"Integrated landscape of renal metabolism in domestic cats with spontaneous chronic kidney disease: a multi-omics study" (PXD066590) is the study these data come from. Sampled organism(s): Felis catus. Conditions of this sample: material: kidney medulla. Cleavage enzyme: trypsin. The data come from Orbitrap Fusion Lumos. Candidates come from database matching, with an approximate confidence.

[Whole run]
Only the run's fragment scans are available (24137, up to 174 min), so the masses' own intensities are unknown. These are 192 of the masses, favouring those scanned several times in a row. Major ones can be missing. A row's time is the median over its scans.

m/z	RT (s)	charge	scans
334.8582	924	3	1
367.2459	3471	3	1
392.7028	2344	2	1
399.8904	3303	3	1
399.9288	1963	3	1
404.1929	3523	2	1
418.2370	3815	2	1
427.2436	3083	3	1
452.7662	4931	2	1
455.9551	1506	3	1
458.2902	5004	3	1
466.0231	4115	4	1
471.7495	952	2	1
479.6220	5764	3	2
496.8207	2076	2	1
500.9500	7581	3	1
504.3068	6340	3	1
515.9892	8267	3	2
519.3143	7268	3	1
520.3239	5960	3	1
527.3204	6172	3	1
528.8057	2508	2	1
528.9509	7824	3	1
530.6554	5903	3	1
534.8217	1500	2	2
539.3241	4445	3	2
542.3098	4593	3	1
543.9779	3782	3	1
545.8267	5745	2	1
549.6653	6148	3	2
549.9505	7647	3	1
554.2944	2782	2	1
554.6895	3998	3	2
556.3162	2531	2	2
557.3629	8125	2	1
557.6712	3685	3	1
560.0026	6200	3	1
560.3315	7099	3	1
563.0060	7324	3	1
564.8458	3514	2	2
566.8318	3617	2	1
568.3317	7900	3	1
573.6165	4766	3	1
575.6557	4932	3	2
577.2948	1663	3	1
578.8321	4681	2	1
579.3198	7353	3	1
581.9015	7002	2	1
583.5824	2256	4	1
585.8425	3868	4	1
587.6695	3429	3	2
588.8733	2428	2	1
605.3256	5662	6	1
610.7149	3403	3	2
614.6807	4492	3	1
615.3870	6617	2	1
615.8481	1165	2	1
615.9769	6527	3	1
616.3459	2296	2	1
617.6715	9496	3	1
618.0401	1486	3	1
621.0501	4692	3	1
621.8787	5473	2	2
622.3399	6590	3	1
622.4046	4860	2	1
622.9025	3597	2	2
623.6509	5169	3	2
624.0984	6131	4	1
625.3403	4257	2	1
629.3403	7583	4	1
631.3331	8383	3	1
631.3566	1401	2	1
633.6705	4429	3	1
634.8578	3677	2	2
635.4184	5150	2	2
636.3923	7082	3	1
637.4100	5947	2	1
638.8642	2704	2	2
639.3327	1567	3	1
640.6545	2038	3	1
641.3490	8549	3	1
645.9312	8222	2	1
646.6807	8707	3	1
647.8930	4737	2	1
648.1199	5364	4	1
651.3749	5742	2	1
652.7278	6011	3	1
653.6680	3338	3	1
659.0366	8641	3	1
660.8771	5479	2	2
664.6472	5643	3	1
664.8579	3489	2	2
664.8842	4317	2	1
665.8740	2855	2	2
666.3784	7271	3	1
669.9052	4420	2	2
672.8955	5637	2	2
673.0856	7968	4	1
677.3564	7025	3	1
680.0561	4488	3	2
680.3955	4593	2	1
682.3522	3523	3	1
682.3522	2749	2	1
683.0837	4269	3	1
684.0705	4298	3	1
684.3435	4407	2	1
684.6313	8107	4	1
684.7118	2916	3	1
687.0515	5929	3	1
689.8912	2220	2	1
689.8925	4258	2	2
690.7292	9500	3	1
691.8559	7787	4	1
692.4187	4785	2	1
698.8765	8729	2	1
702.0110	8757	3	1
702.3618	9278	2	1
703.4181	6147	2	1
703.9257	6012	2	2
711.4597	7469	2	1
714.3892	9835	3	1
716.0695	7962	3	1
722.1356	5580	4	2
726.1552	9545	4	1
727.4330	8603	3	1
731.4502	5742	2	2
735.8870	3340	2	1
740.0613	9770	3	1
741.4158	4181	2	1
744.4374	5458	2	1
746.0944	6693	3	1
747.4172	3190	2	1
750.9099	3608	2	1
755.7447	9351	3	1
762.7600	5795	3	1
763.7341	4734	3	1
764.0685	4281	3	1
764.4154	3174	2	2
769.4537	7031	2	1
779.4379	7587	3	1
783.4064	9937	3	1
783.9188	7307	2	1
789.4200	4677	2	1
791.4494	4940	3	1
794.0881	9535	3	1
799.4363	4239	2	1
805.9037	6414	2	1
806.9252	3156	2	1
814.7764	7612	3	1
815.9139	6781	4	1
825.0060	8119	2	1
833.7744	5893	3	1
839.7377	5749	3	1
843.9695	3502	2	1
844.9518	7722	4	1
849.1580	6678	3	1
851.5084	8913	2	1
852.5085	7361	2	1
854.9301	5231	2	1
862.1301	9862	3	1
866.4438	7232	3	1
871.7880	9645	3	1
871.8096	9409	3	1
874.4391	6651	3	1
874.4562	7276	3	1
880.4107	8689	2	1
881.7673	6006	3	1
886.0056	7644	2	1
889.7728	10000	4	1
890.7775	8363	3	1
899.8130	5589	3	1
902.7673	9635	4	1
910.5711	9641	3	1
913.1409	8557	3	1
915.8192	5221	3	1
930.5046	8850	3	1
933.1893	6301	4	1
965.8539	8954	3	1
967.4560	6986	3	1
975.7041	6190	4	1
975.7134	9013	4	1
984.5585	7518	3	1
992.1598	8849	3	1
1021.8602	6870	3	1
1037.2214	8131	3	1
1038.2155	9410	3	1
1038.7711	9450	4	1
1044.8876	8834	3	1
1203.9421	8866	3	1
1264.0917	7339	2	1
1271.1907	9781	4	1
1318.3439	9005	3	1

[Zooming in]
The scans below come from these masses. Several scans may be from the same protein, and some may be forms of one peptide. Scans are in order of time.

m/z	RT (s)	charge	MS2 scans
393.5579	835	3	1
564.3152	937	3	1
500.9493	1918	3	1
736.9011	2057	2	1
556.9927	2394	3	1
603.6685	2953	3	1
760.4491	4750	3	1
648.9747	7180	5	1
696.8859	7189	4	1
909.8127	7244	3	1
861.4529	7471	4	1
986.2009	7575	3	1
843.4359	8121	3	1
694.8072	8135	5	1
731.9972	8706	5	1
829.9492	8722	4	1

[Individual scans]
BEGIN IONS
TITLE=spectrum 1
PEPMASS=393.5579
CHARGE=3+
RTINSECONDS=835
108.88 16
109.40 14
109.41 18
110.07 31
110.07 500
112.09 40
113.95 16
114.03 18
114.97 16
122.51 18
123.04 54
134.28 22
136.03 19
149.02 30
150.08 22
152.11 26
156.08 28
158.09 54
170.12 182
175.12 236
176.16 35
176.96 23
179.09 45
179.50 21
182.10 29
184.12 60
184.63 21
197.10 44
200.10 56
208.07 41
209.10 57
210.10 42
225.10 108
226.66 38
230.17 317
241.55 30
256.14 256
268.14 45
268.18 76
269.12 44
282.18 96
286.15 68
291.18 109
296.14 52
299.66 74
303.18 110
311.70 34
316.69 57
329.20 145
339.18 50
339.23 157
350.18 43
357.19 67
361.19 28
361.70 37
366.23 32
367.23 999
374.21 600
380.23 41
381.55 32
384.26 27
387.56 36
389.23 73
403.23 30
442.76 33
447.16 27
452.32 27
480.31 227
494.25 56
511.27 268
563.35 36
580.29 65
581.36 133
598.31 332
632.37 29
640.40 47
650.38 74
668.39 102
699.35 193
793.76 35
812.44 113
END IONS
Interpreted peaks:
imm. H	110.07
imm. R-17	112.09
y1-17	158.09
y1	175.12
b1^2+	184.12
int SH-28	197.10
int AQ	200.10
int HA	209.10
int SH	225.10
whole tag	230.17
y4^2+	256.14
b3-18^2+	282.18
y2-17	286.15
b3^2+	291.18
int SHA	296.14
y5^2+	299.66
y2	303.18
a1	339.23
y6^2+	350.18
y3-17	357.19
b1	367.23
y3	374.21
p-18^3+	387.56
b5^2+	403.23
a2	452.32
b2	480.31
y4-17	494.25
y4	511.27
b3-18	563.35
y5-18	580.29
b3	581.36
y5	598.31
a4	640.40
b4-18	650.38
b4	668.39
y6	699.35
y7	812.44
Potential peptides: {"[+229.1629]-HLTSHAQR": "99%"}

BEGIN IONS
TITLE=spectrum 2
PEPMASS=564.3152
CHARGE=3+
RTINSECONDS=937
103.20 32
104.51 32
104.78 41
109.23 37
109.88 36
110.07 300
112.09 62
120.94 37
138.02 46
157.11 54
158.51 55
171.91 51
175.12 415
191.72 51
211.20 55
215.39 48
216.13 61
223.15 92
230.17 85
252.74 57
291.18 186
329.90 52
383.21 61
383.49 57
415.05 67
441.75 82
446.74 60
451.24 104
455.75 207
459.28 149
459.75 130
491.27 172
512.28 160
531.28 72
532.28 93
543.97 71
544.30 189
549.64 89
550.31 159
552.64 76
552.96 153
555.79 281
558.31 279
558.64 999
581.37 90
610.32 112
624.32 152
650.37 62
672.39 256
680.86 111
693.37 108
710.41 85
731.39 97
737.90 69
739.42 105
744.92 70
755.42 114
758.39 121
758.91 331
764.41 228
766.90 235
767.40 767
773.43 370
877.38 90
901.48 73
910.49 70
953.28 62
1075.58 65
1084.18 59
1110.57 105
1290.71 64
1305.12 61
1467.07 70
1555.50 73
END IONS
Interpreted peaks:
imm. H	110.07
imm. R-17	112.09
y1-18	157.11
y1	175.12
whole tag	230.17
y4^2+	291.18
b6-18^2+	446.74
y7-17^2+	451.24
b6^2+	455.75
b2	459.28
y7^2+	459.75
b7^2+	491.27
b8^2+	555.79
p-18^3+	558.31
p-17^3+	558.64
y4	581.37
b9^2+	624.32
b4	672.39
b10^2+	680.86
y5-17	693.37
y5	710.41
b5-18	755.42
b11^2+	758.91
y6-17	764.41
b5	773.43
y7-17	901.48
b6	910.49
b8	1110.57
Potential peptides: {"[+229.1629]-TQVNTHAEHLRR": "99%"}

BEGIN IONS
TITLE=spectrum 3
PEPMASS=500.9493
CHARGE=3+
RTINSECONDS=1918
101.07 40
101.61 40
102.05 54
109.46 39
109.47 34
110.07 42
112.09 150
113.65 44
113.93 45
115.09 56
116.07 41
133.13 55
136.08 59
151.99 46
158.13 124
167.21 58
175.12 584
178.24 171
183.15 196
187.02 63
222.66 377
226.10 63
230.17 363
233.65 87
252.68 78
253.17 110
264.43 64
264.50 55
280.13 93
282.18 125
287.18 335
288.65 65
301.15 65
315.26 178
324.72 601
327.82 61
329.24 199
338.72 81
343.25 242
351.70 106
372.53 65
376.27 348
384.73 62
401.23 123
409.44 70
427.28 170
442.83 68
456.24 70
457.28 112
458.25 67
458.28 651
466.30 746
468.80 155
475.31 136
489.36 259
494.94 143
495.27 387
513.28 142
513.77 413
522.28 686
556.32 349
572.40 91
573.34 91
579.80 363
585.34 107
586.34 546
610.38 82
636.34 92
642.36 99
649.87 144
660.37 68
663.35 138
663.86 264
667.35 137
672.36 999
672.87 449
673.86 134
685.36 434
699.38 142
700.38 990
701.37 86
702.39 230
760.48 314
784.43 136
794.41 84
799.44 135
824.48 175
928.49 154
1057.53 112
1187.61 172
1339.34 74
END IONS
Interpreted peaks:
imm. Q	101.07
imm. E	102.05
imm. R-17	112.09
y1	175.12
y3^2+	222.66
whole tag	230.17
y4^2+	287.18
a1	315.26
b1	343.25
y5^2+	351.70
y6^2+	401.23
y3-17	427.28
y7^2+	458.25
b2	458.28
p-18^3+	494.94
p-17^3+	495.27
y8-18^2+	513.28
y8-17^2+	513.77
y8^2+	522.28
y4-17	556.32
y4	573.34
y9^2+	579.80
b3	586.34
b9^2+	663.86
y5-17	685.36
b4	700.38
y5	702.39
y6-17	784.43
b5	799.44
b6	928.49
b7	1057.53
Potential peptides: {"[+229.1629]-IDQNVEELRR": "99%"}

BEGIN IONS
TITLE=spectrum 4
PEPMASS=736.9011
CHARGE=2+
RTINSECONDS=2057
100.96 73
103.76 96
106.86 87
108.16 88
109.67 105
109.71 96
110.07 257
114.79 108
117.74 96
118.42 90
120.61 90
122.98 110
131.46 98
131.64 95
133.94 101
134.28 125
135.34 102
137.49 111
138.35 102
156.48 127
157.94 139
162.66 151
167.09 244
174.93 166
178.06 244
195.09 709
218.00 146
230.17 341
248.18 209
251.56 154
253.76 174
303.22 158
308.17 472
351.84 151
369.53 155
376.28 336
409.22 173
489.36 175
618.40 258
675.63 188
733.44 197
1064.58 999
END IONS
Interpreted peaks:
imm. H	110.07
a2	167.09
b2	195.09
whole tag	230.17
b3	308.17
y1	376.28
b4	409.22
y2	489.36
y3	618.40
y4	733.44
y7	1064.58
Potential peptides: {"GHLTPYADELK[+229.1629]": "99%"}

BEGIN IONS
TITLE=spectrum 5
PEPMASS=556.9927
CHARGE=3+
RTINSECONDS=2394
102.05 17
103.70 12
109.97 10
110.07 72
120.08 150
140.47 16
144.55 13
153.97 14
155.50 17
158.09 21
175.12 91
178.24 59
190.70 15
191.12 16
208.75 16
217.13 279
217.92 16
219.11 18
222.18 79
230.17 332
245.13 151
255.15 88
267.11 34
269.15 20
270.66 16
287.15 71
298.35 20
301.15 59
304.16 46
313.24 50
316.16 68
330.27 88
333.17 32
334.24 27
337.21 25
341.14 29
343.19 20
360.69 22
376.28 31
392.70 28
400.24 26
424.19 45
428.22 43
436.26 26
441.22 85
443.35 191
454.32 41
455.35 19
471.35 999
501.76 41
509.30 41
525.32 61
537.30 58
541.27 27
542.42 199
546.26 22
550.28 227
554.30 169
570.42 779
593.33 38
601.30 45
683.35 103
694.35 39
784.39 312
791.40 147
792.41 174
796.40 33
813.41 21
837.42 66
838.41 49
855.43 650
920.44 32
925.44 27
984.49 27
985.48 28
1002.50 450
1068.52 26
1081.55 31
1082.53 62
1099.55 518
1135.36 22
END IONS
Interpreted peaks:
imm. E	102.05
imm. H	110.07
imm. F	120.08
y1-17	158.09
y1	175.12
int FA-28	191.12
int PF-28	217.13
int FA	219.11
whole tag	230.17
int PF	245.13
int HE	267.11
y2	304.16
int PFA	316.16
a1	330.27
y5-18^2+	333.17
b4^2+	334.24
y6^2+	392.70
y3-17	424.19
y7^2+	428.22
y3	441.22
a2	443.35
b2-17	454.32
b2	471.35
y8^2+	501.76
y9-18^2+	541.27
a3	542.42
int PFATE	546.26
y9^2+	550.28
y4	554.30
b3	570.42
y5	683.35
y6	784.39
y7-18	837.42
y7-17	838.41
y7	855.43
y8-18	984.49
y8-17	985.48
y8	1002.50
y9-18	1081.55
y9-17	1082.53
y9	1099.55
Potential peptides: {"K[+229.1629]LVPFATELHER": "85%", "[+229.1629]-KLVPFATELHER": "15%"}
Too few site-determining ions to place the modification firmly.

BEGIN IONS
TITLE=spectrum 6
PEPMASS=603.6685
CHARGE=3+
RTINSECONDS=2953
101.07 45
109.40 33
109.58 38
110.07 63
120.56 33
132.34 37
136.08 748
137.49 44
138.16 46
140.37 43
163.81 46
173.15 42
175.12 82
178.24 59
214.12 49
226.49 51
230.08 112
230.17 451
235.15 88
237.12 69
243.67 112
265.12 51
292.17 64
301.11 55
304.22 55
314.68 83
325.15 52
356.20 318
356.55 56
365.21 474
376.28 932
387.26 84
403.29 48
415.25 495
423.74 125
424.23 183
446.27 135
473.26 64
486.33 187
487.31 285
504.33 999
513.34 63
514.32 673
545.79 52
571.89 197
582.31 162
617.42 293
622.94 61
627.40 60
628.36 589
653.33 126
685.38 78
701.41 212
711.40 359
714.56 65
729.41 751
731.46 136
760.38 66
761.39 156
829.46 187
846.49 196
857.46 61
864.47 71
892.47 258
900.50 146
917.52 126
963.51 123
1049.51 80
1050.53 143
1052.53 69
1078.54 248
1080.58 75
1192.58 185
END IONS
Interpreted peaks:
imm. Q	101.07
imm. Y	136.08
int VN	214.12
int DN	230.08
whole tag	230.17
int TY-28	237.12
int TY	265.12
int ADN	301.11
y1	376.28
a2	387.26
b2	415.25
a3	486.33
y2-17	487.31
y2	504.33
b3	514.32
y3	617.42
b4	628.36
a5	701.41
b5-18	711.40
b5	729.41
y4	731.46
y5-17	829.46
y5	846.49
a6	864.47
b6	892.47
y6-17	900.50
y6	917.52
b7	963.51
b8	1078.54
y7	1080.58
b9	1192.58
Potential peptides: {"[+229.1629]-GQVNTYADNLQK[+229.1629]": "99%"}

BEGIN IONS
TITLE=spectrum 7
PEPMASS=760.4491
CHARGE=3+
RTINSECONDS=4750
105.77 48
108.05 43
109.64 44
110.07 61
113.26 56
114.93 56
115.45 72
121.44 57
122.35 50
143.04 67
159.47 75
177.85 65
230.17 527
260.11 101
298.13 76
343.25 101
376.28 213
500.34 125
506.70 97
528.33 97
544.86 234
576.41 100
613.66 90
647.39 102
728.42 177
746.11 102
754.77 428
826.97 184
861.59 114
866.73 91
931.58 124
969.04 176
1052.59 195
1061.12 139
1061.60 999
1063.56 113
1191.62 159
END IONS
Interpreted peaks:
whole tag	230.17
b1	343.25
y1	376.28
a3	500.34
b3	528.33
y5^2+	544.86
p-17^3+	754.77
y10^2+	826.97
y3	861.59
y13^2+	969.04
b9	1191.62
Potential peptides: {"[+229.1629]-LGQVNTYADNLQK[+229.1629]K[+229.1629]": "90%"}

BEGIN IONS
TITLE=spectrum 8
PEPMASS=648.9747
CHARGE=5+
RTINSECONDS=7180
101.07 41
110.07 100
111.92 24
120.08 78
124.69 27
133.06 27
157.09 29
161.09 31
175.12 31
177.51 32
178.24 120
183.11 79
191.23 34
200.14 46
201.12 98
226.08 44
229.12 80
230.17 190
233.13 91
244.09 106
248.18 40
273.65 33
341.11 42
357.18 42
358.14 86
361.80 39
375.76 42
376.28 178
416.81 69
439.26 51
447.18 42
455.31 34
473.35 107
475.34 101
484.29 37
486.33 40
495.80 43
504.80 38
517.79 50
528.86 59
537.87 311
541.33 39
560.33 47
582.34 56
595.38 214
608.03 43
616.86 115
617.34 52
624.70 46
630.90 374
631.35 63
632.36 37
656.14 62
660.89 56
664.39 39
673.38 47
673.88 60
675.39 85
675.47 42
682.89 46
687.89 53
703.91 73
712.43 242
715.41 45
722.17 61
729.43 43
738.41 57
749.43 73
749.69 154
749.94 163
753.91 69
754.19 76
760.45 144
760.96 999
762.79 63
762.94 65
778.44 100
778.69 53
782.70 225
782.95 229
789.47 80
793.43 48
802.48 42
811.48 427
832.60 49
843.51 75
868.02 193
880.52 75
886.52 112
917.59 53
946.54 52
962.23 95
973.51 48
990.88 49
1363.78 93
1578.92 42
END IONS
Interpreted peaks:
imm. Q	101.07
imm. H	110.07
a2	201.12
b2	229.12
whole tag	230.17
int DQ	244.09
b3	357.18
int DQN	358.14
y1	376.28
y3^2+	416.81
int PYAD	447.18
y4^2+	473.35
y2	475.34
y5-18^2+	528.86
y5^2+	537.87
y10^3+	541.33
y6^2+	595.38
y12^3+	624.70
y7^2+	630.90
y8^2+	712.43
b11^2+	753.91
y9^2+	760.96
y14^3+	762.79
y10-18^2+	802.48
y10^2+	811.48
y3	832.60
y16^3+	843.51
y11^2+	868.02
y17^3+	886.52
y19^3+	962.23
Potential peptides: {"IDQNIEELK[+229.1629]GHLTPYADELK[+229.1629]VK[+229.1629]": "99%"}

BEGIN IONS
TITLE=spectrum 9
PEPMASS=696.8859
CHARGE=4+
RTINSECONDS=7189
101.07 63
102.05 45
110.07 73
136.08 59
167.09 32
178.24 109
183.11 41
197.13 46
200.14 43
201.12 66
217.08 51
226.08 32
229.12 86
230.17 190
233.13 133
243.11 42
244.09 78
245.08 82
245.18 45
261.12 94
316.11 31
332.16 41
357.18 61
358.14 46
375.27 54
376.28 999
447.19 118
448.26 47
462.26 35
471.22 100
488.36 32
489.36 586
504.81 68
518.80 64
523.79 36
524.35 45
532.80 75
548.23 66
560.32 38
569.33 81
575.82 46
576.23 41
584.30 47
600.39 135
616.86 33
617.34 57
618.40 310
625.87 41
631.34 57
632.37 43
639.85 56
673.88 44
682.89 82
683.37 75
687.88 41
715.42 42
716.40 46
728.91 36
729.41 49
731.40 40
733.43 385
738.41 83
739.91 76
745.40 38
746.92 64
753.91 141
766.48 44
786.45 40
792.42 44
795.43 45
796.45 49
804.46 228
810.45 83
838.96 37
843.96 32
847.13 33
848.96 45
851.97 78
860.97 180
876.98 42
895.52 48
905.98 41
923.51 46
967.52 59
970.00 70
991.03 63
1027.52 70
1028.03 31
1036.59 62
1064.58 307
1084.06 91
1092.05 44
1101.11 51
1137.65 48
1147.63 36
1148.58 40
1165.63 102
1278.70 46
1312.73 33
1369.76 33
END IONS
Against scan 8, this peptide measures about 456.32 Da lighter. The peaks in common include that scan's b2, b3, b11^2+ and y1. Shifted by that mass, divided by the ion's charge: scan 8's y4^2+ to 245.18 (y2^2+ here), y9^2+ to 532.80 (y7^2+ here), y11^2+ to 639.85 (y9^2+ here).
Interpreted peaks:
imm. Q	101.07
imm. E	102.05
imm. H	110.07
imm. Y	136.08
a2	201.12
int DE-28	217.08
b2	229.12
whole tag	230.17
int PY-28	233.13
int QN	243.11
int DQ	244.09
int DE	245.08
y2^2+	245.18
int PY	261.12
int ADE	316.11
int PYA	332.16
b3	357.18
int DQN	358.14
y1	376.28
int PYAD	447.19
b4	471.22
y2	489.36
y7-18^2+	523.79
y7^2+	532.80
int PYADE	576.23
b5	584.30
y3-18	600.39
y3	618.40
y9-17^2+	631.34
y9^2+	639.85
y4-18	715.42
y4-17	716.40
y4	733.43
b11-17^2+	745.40
b11^2+	753.91
y5-18	786.45
y5	804.46
b12^2+	810.45
b13-18^2+	851.97
b13^2+	860.97
y6	967.52
b15^2+	991.03
y14^2+	1036.59
y7	1064.58
b17^2+	1084.06
y15^2+	1101.11
y8-18	1147.63
b18^2+	1148.58
y8	1165.63
y9	1278.70
b9	1312.73
b10	1369.76
Potential peptides: {"IDQNIEELK[+229.1629]GHLTPYADELK[+229.1629]": "99%"}

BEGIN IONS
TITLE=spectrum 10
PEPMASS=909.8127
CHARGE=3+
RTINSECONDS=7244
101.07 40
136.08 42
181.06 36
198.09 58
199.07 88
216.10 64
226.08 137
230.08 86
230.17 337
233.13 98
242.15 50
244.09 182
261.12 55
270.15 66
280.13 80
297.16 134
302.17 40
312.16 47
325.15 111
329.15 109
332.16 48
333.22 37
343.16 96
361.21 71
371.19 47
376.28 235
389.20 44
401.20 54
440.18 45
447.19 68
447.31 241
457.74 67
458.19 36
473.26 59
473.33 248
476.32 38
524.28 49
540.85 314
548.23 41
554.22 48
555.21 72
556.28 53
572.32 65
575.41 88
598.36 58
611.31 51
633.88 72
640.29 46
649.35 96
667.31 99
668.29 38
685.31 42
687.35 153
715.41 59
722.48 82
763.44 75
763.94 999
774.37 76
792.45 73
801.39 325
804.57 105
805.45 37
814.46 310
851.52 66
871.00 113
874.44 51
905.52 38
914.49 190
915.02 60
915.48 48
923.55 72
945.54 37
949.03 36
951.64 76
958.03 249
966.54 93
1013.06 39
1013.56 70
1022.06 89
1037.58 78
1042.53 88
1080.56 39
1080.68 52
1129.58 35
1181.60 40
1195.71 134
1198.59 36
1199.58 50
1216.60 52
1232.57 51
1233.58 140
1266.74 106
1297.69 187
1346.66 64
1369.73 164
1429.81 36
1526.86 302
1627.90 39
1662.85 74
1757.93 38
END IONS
Interpreted peaks:
imm. Q	101.07
imm. Y	136.08
a2	216.10
b2-18	226.08
int DN	230.08
whole tag	230.17
int PY-28	233.13
int LQ	242.15
b2	244.09
int PY	261.12
int SLT	302.17
b3-18	325.15
int NVD	329.15
int PYA	332.16
b3	343.16
y1	376.28
int SSLT	389.20
b4-18	440.18
int PYAD	447.19
y2	447.31
b4	458.19
y4^2+	476.32
y5^2+	540.85
b5-18	554.22
b5-17	555.21
y6^2+	598.36
y7^2+	633.88
b6-18	667.31
b6-17	668.29
b6	685.31
y8^2+	715.41
y9^2+	763.94
y3	804.57
y10-18^2+	805.45
y10^2+	814.46
y11^2+	871.00
y12-18^2+	905.52
y13-18^2+	949.03
y4	951.64
y13^2+	958.03
y14-18^2+	1013.06
y14-17^2+	1013.56
y14^2+	1022.06
y5	1080.68
y6	1195.71
y7	1266.74
y8	1429.81
y9	1526.86
y10	1627.90
Potential peptides: {"ENVDNLQSSLTPYADEFK[+229.1629]AK[+229.1629]": "99%"}

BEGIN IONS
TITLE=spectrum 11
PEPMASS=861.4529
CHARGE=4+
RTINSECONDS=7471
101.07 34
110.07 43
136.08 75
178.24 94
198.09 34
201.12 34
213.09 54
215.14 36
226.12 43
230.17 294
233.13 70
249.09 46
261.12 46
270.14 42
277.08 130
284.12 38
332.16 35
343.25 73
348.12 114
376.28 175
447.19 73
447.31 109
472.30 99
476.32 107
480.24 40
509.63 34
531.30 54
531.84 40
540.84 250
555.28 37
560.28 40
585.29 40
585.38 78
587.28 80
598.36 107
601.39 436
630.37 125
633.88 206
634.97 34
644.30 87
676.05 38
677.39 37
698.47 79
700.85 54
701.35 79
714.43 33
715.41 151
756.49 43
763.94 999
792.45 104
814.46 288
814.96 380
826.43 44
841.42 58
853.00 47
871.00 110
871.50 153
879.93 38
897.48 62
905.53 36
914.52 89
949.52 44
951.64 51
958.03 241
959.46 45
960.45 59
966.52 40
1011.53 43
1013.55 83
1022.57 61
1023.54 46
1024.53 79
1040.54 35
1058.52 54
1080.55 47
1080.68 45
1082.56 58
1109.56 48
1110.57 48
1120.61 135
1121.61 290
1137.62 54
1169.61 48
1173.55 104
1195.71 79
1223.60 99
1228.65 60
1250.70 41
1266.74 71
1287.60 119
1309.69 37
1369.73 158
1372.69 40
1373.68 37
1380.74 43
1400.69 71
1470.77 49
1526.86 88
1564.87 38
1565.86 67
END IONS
Relative to scan 10, the neutral mass is about 715.37 Da heavier. Shared peaks include that scan's y7, y7^2+, y8^2+, y9, y9^2+, y10^2+, y11^2+ and y13^2+. Shifted by that mass: scan 10's b2 to 959.46 (b8 here), b3 to 1058.52 (b9 here), b4 to 1173.55 (b10 here), b6 to 1400.69 (b12 here).
Interpreted peaks:
imm. Q	101.07
imm. Y	136.08
int SL	201.12
b2-64	213.09
int LT	215.14
whole tag	230.17
int PY-28	233.13
a2	249.09
int PY	261.12
b2	277.08
b3-64	284.12
int PYA	332.16
b3	348.12
y1	376.28
b4	447.19
y2	447.31
y4^2+	476.32
b8^2+	480.24
y9^3+	509.63
y5-18^2+	531.84
y5^2+	540.84
b5	560.28
b10^2+	587.28
y6^2+	598.36
y7^2+	633.88
b11^2+	644.30
b12^2+	700.85
b12^2+ isotope	701.35
y8^2+	715.41
y9^2+	763.94
y10^2+	814.46
y10^2+ isotope	814.96
y11^2+	871.00
y11^2+ isotope	871.50
y12^2+	914.52
y13-17^2+	949.52
y4	951.64
y13^2+	958.03
b8	959.46
y14-17^2+	1013.55
b9	1058.52
y5	1080.68
b10-64	1109.56
b10-64 isotope	1110.57
b10	1173.55
y6	1195.71
b11-64	1223.60
y7	1266.74
b11	1287.60
a12	1372.69
b12	1400.69
y9	1526.86
Potential peptides: {"M[+15.9949]EAVLRENVDNLQSSLTPYADEFK[+229.1629]AK[+229.1629]": "99%"}

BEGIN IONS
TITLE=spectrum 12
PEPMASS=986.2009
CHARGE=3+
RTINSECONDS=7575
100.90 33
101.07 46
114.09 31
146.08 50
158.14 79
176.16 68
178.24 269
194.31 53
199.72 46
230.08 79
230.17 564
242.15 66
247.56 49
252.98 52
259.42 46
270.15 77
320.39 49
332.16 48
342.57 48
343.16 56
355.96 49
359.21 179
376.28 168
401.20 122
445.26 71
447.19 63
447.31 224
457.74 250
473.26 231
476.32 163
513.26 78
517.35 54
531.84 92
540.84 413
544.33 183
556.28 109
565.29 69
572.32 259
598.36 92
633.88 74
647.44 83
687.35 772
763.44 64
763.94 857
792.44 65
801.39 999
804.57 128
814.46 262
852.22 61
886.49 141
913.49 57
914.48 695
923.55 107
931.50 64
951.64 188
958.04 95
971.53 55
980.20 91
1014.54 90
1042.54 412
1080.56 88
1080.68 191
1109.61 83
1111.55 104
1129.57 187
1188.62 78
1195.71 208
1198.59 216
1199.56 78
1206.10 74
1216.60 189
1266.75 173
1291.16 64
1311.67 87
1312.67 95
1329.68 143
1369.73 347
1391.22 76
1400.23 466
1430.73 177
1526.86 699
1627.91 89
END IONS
Against scan 10, the neutral mass is about 229.16 Da heavier. Shared peaks include that scan's y6^2+, y7, y7^2+, y9, y9^2+, y10, y10^2+ and y13^2+. Shifted by that mass: that scan's b2 to 473.26, b3 to 572.32, b4 to 687.35, b6 to 914.48.
Interpreted peaks:
imm. Q	101.07
int DN	230.08
whole tag	230.17
int LQ	242.15
int PYA	332.16
int DNL	343.16
b1	359.21
y1	376.28
a2	445.26
int PYAD	447.19
y2	447.31
b2	473.26
y4^2+	476.32
y5-18^2+	531.84
y5^2+	540.84
a3	544.33
b3	572.32
y6^2+	598.36
y7^2+	633.88
b4	687.35
y9^2+	763.94
b5	801.39
y3	804.57
y10^2+	814.46
a6	886.49
b6	914.48
y4	951.64
y13^2+	958.04
p-18^3+	980.20
a7	1014.54
b7	1042.54
y5	1080.68
b8	1129.57
y6	1195.71
b9-18	1198.59
b9	1216.60
y7	1266.75
b19^2+	1291.16
b10-18	1311.67
b10-18 isotope	1312.67
b10	1329.68
b11	1430.73
y9	1526.86
y10	1627.91
Potential peptides: {"[+229.1629]-ENVDNLQSSLTPYADEFK[+229.1629]AK[+229.1629]": "99%"}

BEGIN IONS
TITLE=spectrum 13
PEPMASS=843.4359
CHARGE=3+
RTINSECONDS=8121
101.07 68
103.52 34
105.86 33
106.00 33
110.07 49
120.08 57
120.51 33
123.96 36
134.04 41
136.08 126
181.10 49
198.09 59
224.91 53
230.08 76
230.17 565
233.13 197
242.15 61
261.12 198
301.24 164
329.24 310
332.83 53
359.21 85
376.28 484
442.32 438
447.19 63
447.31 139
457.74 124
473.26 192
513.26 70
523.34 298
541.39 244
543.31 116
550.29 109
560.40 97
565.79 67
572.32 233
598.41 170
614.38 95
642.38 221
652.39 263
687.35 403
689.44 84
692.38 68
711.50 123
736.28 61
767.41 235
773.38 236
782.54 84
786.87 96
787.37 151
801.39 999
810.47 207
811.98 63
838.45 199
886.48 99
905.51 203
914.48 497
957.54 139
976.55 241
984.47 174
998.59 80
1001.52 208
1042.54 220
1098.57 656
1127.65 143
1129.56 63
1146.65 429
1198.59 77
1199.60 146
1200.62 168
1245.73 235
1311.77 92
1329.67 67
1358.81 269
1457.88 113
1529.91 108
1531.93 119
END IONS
Relative to scan 12, this peptide measures about 428.30 Da lighter. Recurring here: that scan's b2, b3, b4, b5, b6, b7, b8 and y1. Moved by the same mass: scan 12's y4 to 523.34 (y2 here), y5 to 652.39 (y3 here), y6 to 767.41 (y4 here), y7 to 838.45 (y5 here), y9 to 1098.57 (y7 here).
Interpreted peaks:
imm. Q	101.07
imm. F	120.08
imm. Y	136.08
int DN	230.08
whole tag	230.17
int PY-28	233.13
int LQ	242.15
int PY	261.12
b1	359.21
y1	376.28
int PYAD	447.19
b2	473.26
y2	523.34
b3	572.32
y3	652.39
b4	687.35
y4	767.41
b5	801.39
y5	838.45
a6	886.48
b6	914.48
y6	1001.52
b7	1042.54
y7	1098.57
b8	1129.56
b9-18	1198.59
Potential peptides: {"[+229.1629]-ENVDNLQSSLTPYADEFK[+229.1629]": "99%"}

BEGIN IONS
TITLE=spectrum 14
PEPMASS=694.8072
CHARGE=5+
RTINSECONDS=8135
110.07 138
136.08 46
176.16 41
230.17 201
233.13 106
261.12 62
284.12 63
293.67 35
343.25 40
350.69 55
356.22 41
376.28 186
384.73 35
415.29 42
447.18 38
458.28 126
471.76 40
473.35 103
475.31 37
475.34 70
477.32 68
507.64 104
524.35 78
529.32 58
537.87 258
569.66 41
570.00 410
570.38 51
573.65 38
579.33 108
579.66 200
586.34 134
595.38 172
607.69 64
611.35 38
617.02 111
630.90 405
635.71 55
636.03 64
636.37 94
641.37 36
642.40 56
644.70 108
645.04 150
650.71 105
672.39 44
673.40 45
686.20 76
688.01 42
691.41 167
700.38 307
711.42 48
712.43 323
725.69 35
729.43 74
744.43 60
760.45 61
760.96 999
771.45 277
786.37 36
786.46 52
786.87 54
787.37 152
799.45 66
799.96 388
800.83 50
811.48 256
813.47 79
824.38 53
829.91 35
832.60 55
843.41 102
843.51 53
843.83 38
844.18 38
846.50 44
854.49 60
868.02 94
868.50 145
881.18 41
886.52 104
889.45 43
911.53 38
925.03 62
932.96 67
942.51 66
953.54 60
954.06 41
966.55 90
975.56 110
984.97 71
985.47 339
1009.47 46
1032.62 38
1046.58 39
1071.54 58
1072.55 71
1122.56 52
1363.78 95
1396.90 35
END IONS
Relative to scan 8, the neutral mass is about 229.16 Da heavier. Shared peaks include scan 8's y6^2+, y7^2+, y8^2+, y9^2+, y10^2+, y11^2+, y16^3+ and y17^3+. Moved by the same mass: that scan's b2 to 458.28, b3 to 586.34.
Interpreted peaks:
imm. H	110.07
imm. Y	136.08
whole tag	230.17
int PY-28	233.13
int PY	261.12
b1	343.25
y1	376.28
int K[+229.1629]G	415.29
int PYAD	447.18
b2	458.28
y4^2+	473.35
y2	475.34
y9^3+	507.64
y5^2+	537.87
b11^3+	579.33
b11^3+ isotope	579.66
b3	586.34
y6^2+	595.38
b12^3+	617.02
y7^2+	630.90
b13^3+	650.71
a4	672.39
p-17^5+	691.41
b4	700.38
y8^2+	712.43
int EELK[+229.1629]	729.43
y9^2+	760.96
b9^2+	771.45
b10^2+	799.96
y10^2+	811.48
b5	813.47
y3	832.60
y16^3+	843.51
y11^2+	868.02
y17^3+	886.52
b12^2+	925.03
b6	942.51
b13-18^2+	966.55
b13^2+	975.56
Potential peptides: {"[+229.1629]-IDQNIEELK[+229.1629]GHLTPYADELK[+229.1629]VK[+229.1629]": "99%"}

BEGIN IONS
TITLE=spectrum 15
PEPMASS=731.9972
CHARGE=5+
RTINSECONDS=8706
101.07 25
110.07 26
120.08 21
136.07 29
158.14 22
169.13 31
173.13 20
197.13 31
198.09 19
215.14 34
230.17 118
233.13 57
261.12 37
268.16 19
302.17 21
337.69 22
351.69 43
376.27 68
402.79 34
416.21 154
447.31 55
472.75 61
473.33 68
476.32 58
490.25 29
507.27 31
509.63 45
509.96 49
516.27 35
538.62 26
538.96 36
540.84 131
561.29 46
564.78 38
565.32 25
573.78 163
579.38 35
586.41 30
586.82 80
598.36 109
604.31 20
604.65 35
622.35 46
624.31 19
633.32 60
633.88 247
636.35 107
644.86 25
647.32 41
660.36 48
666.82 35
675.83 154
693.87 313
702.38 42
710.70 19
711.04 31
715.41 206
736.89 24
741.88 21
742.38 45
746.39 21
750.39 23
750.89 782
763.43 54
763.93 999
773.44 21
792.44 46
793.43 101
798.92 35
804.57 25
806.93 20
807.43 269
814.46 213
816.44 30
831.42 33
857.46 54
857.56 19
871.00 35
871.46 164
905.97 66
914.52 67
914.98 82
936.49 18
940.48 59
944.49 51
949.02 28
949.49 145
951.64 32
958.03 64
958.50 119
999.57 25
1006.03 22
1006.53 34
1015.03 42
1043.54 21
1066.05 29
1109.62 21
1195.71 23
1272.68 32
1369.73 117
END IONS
Relative to scan 11, the neutral mass is about 213.17 Da heavier. Recurring here: that scan's y7^2+, y8^2+, y9^2+, y9^3+, y10^2+, y11^2+, y12^2+ and y13^2+. Moved by the same mass, divided by the ion's charge: scan 11's b2 to 490.25, b3 to 561.29, b4 to 660.36, b5 to 773.44, b8^2+ to 586.82.
Interpreted peaks:
imm. Q	101.07
imm. F	120.08
imm. Y	136.07
int LT-18	197.13
int LT	215.14
whole tag	230.17
int PY-28	233.13
int PY	261.12
int SLT	302.17
y1	376.27
y3^2+	402.79
int LQSS	416.21
y2	447.31
y4^2+	476.32
b2	490.25
y9^3+	509.63
y9^3+ isotope	509.96
y5^2+	540.84
b3	561.29
b8^2+	586.82
y6^2+	598.36
y7^2+	633.88
b9^2+	636.35
b4	660.36
b10^2+	693.87
y8^2+	715.41
b11-18^2+	741.88
b11-17^2+	742.38
b11^2+	750.89
y9^2+	763.93
b5	773.44
b12-17^2+	798.92
y3	804.57
b12^2+	807.43
y10^2+	814.46
y11^2+	871.00
b13^2+	871.46
b14-18^2+	905.97
y12^2+	914.52
b14^2+	914.98
y13-18^2+	949.02
b15-18^2+	949.49
y4	951.64
y13^2+	958.03
b16-18^2+	1006.03
b16-17^2+	1006.53
b16^2+	1015.03
y6	1195.71
Potential peptides: {"[+229.1629]-MEAVLRENVDNLQSSLTPYADEFK[+229.1629]AK[+229.1629]": "99%"}

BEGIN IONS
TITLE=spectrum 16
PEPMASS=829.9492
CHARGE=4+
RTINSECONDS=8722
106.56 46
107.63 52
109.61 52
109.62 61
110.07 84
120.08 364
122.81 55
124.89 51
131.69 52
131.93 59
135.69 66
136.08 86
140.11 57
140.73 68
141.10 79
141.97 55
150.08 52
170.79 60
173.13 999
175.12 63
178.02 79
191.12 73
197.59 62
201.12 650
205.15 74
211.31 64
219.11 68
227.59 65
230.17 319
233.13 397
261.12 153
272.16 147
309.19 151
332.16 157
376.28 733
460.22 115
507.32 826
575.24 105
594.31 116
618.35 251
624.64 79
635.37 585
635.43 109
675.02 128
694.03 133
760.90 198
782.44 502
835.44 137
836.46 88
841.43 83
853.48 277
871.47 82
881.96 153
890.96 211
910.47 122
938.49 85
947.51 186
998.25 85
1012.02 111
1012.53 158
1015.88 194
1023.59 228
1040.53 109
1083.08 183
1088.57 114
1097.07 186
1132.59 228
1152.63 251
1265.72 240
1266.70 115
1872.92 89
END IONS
Interpreted peaks:
imm. H	110.07
imm. F	120.08
imm. Y	136.08
a2	173.13
int AF-28	191.12
b2	201.12
int AF	219.11
whole tag	230.17
int PY-28	233.13
int PY	261.12
b3	272.16
int APY	332.16
y1	376.28
int PYAQ	460.22
y2	507.32
int PYAQD	575.24
y3-17	618.35
y3	635.37
y4	782.44
y5-17	836.46
y5	853.48
y22^3+	1015.88
y7	1023.59
b17^2+	1083.08
y8	1152.63
y9	1265.72
Potential peptides: {"SLAPYAQDVQEK[+229.1629]LNHQLEGLAFQMK[+229.1629]": "90%"}

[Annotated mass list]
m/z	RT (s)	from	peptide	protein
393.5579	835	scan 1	[+229.1629]-HLTSHAQR	APOA4
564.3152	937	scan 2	[+229.1629]-TQVNTHAEHLRR	APOA4
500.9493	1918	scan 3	[+229.1629]-IDQNVEELRR	APOA4
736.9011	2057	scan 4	GHLTPYADELK[+229.1629]	APOA4
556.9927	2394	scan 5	K[+229.1629]LVPFATELHER (site uncertain)	APOA4
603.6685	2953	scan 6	[+229.1629]-GQVNTYADNLQK[+229.1629]	APOA4
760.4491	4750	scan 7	[+229.1629]-LGQVNTYADNLQK[+229.1629]K[+229.1629]	APOA4
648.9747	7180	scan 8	IDQNIEELK[+229.1629]GHLTPYADELK[+229.1629]VK[+229.1629]	APOA4
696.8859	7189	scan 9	IDQNIEELK[+229.1629]GHLTPYADELK[+229.1629]	APOA4
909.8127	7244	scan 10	ENVDNLQSSLTPYADEFK[+229.1629]AK[+229.1629]	APOA4
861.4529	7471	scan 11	M[+15.9949]EAVLRENVDNLQSSLTPYADEFK[+229.1629]AK[+229.1629]	APOA4
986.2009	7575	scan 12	[+229.1629]-ENVDNLQSSLTPYADEFK[+229.1629]AK[+229.1629]	APOA4
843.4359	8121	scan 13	[+229.1629]-ENVDNLQSSLTPYADEFK[+229.1629]	APOA4
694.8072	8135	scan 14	[+229.1629]-IDQNIEELK[+229.1629]GHLTPYADELK[+229.1629]VK[+229.1629]	APOA4
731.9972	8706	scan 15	[+229.1629]-MEAVLRENVDNLQSSLTPYADEFK[+229.1629]AK[+229.1629]	APOA4
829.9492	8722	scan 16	SLAPYAQDVQEK[+229.1629]LNHQLEGLAFQMK[+229.1629]	APOA4

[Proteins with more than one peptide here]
- Scans 1, 2, 3, 4, 5, 6, 7, 8, 9, 10, 11, 12, 13, 14, 15 and 16: 13 peptides of Apolipoprotein A-IV (APOA4, M3W955). These scans cover residues 66-90 and 144-246 of its 382 residues.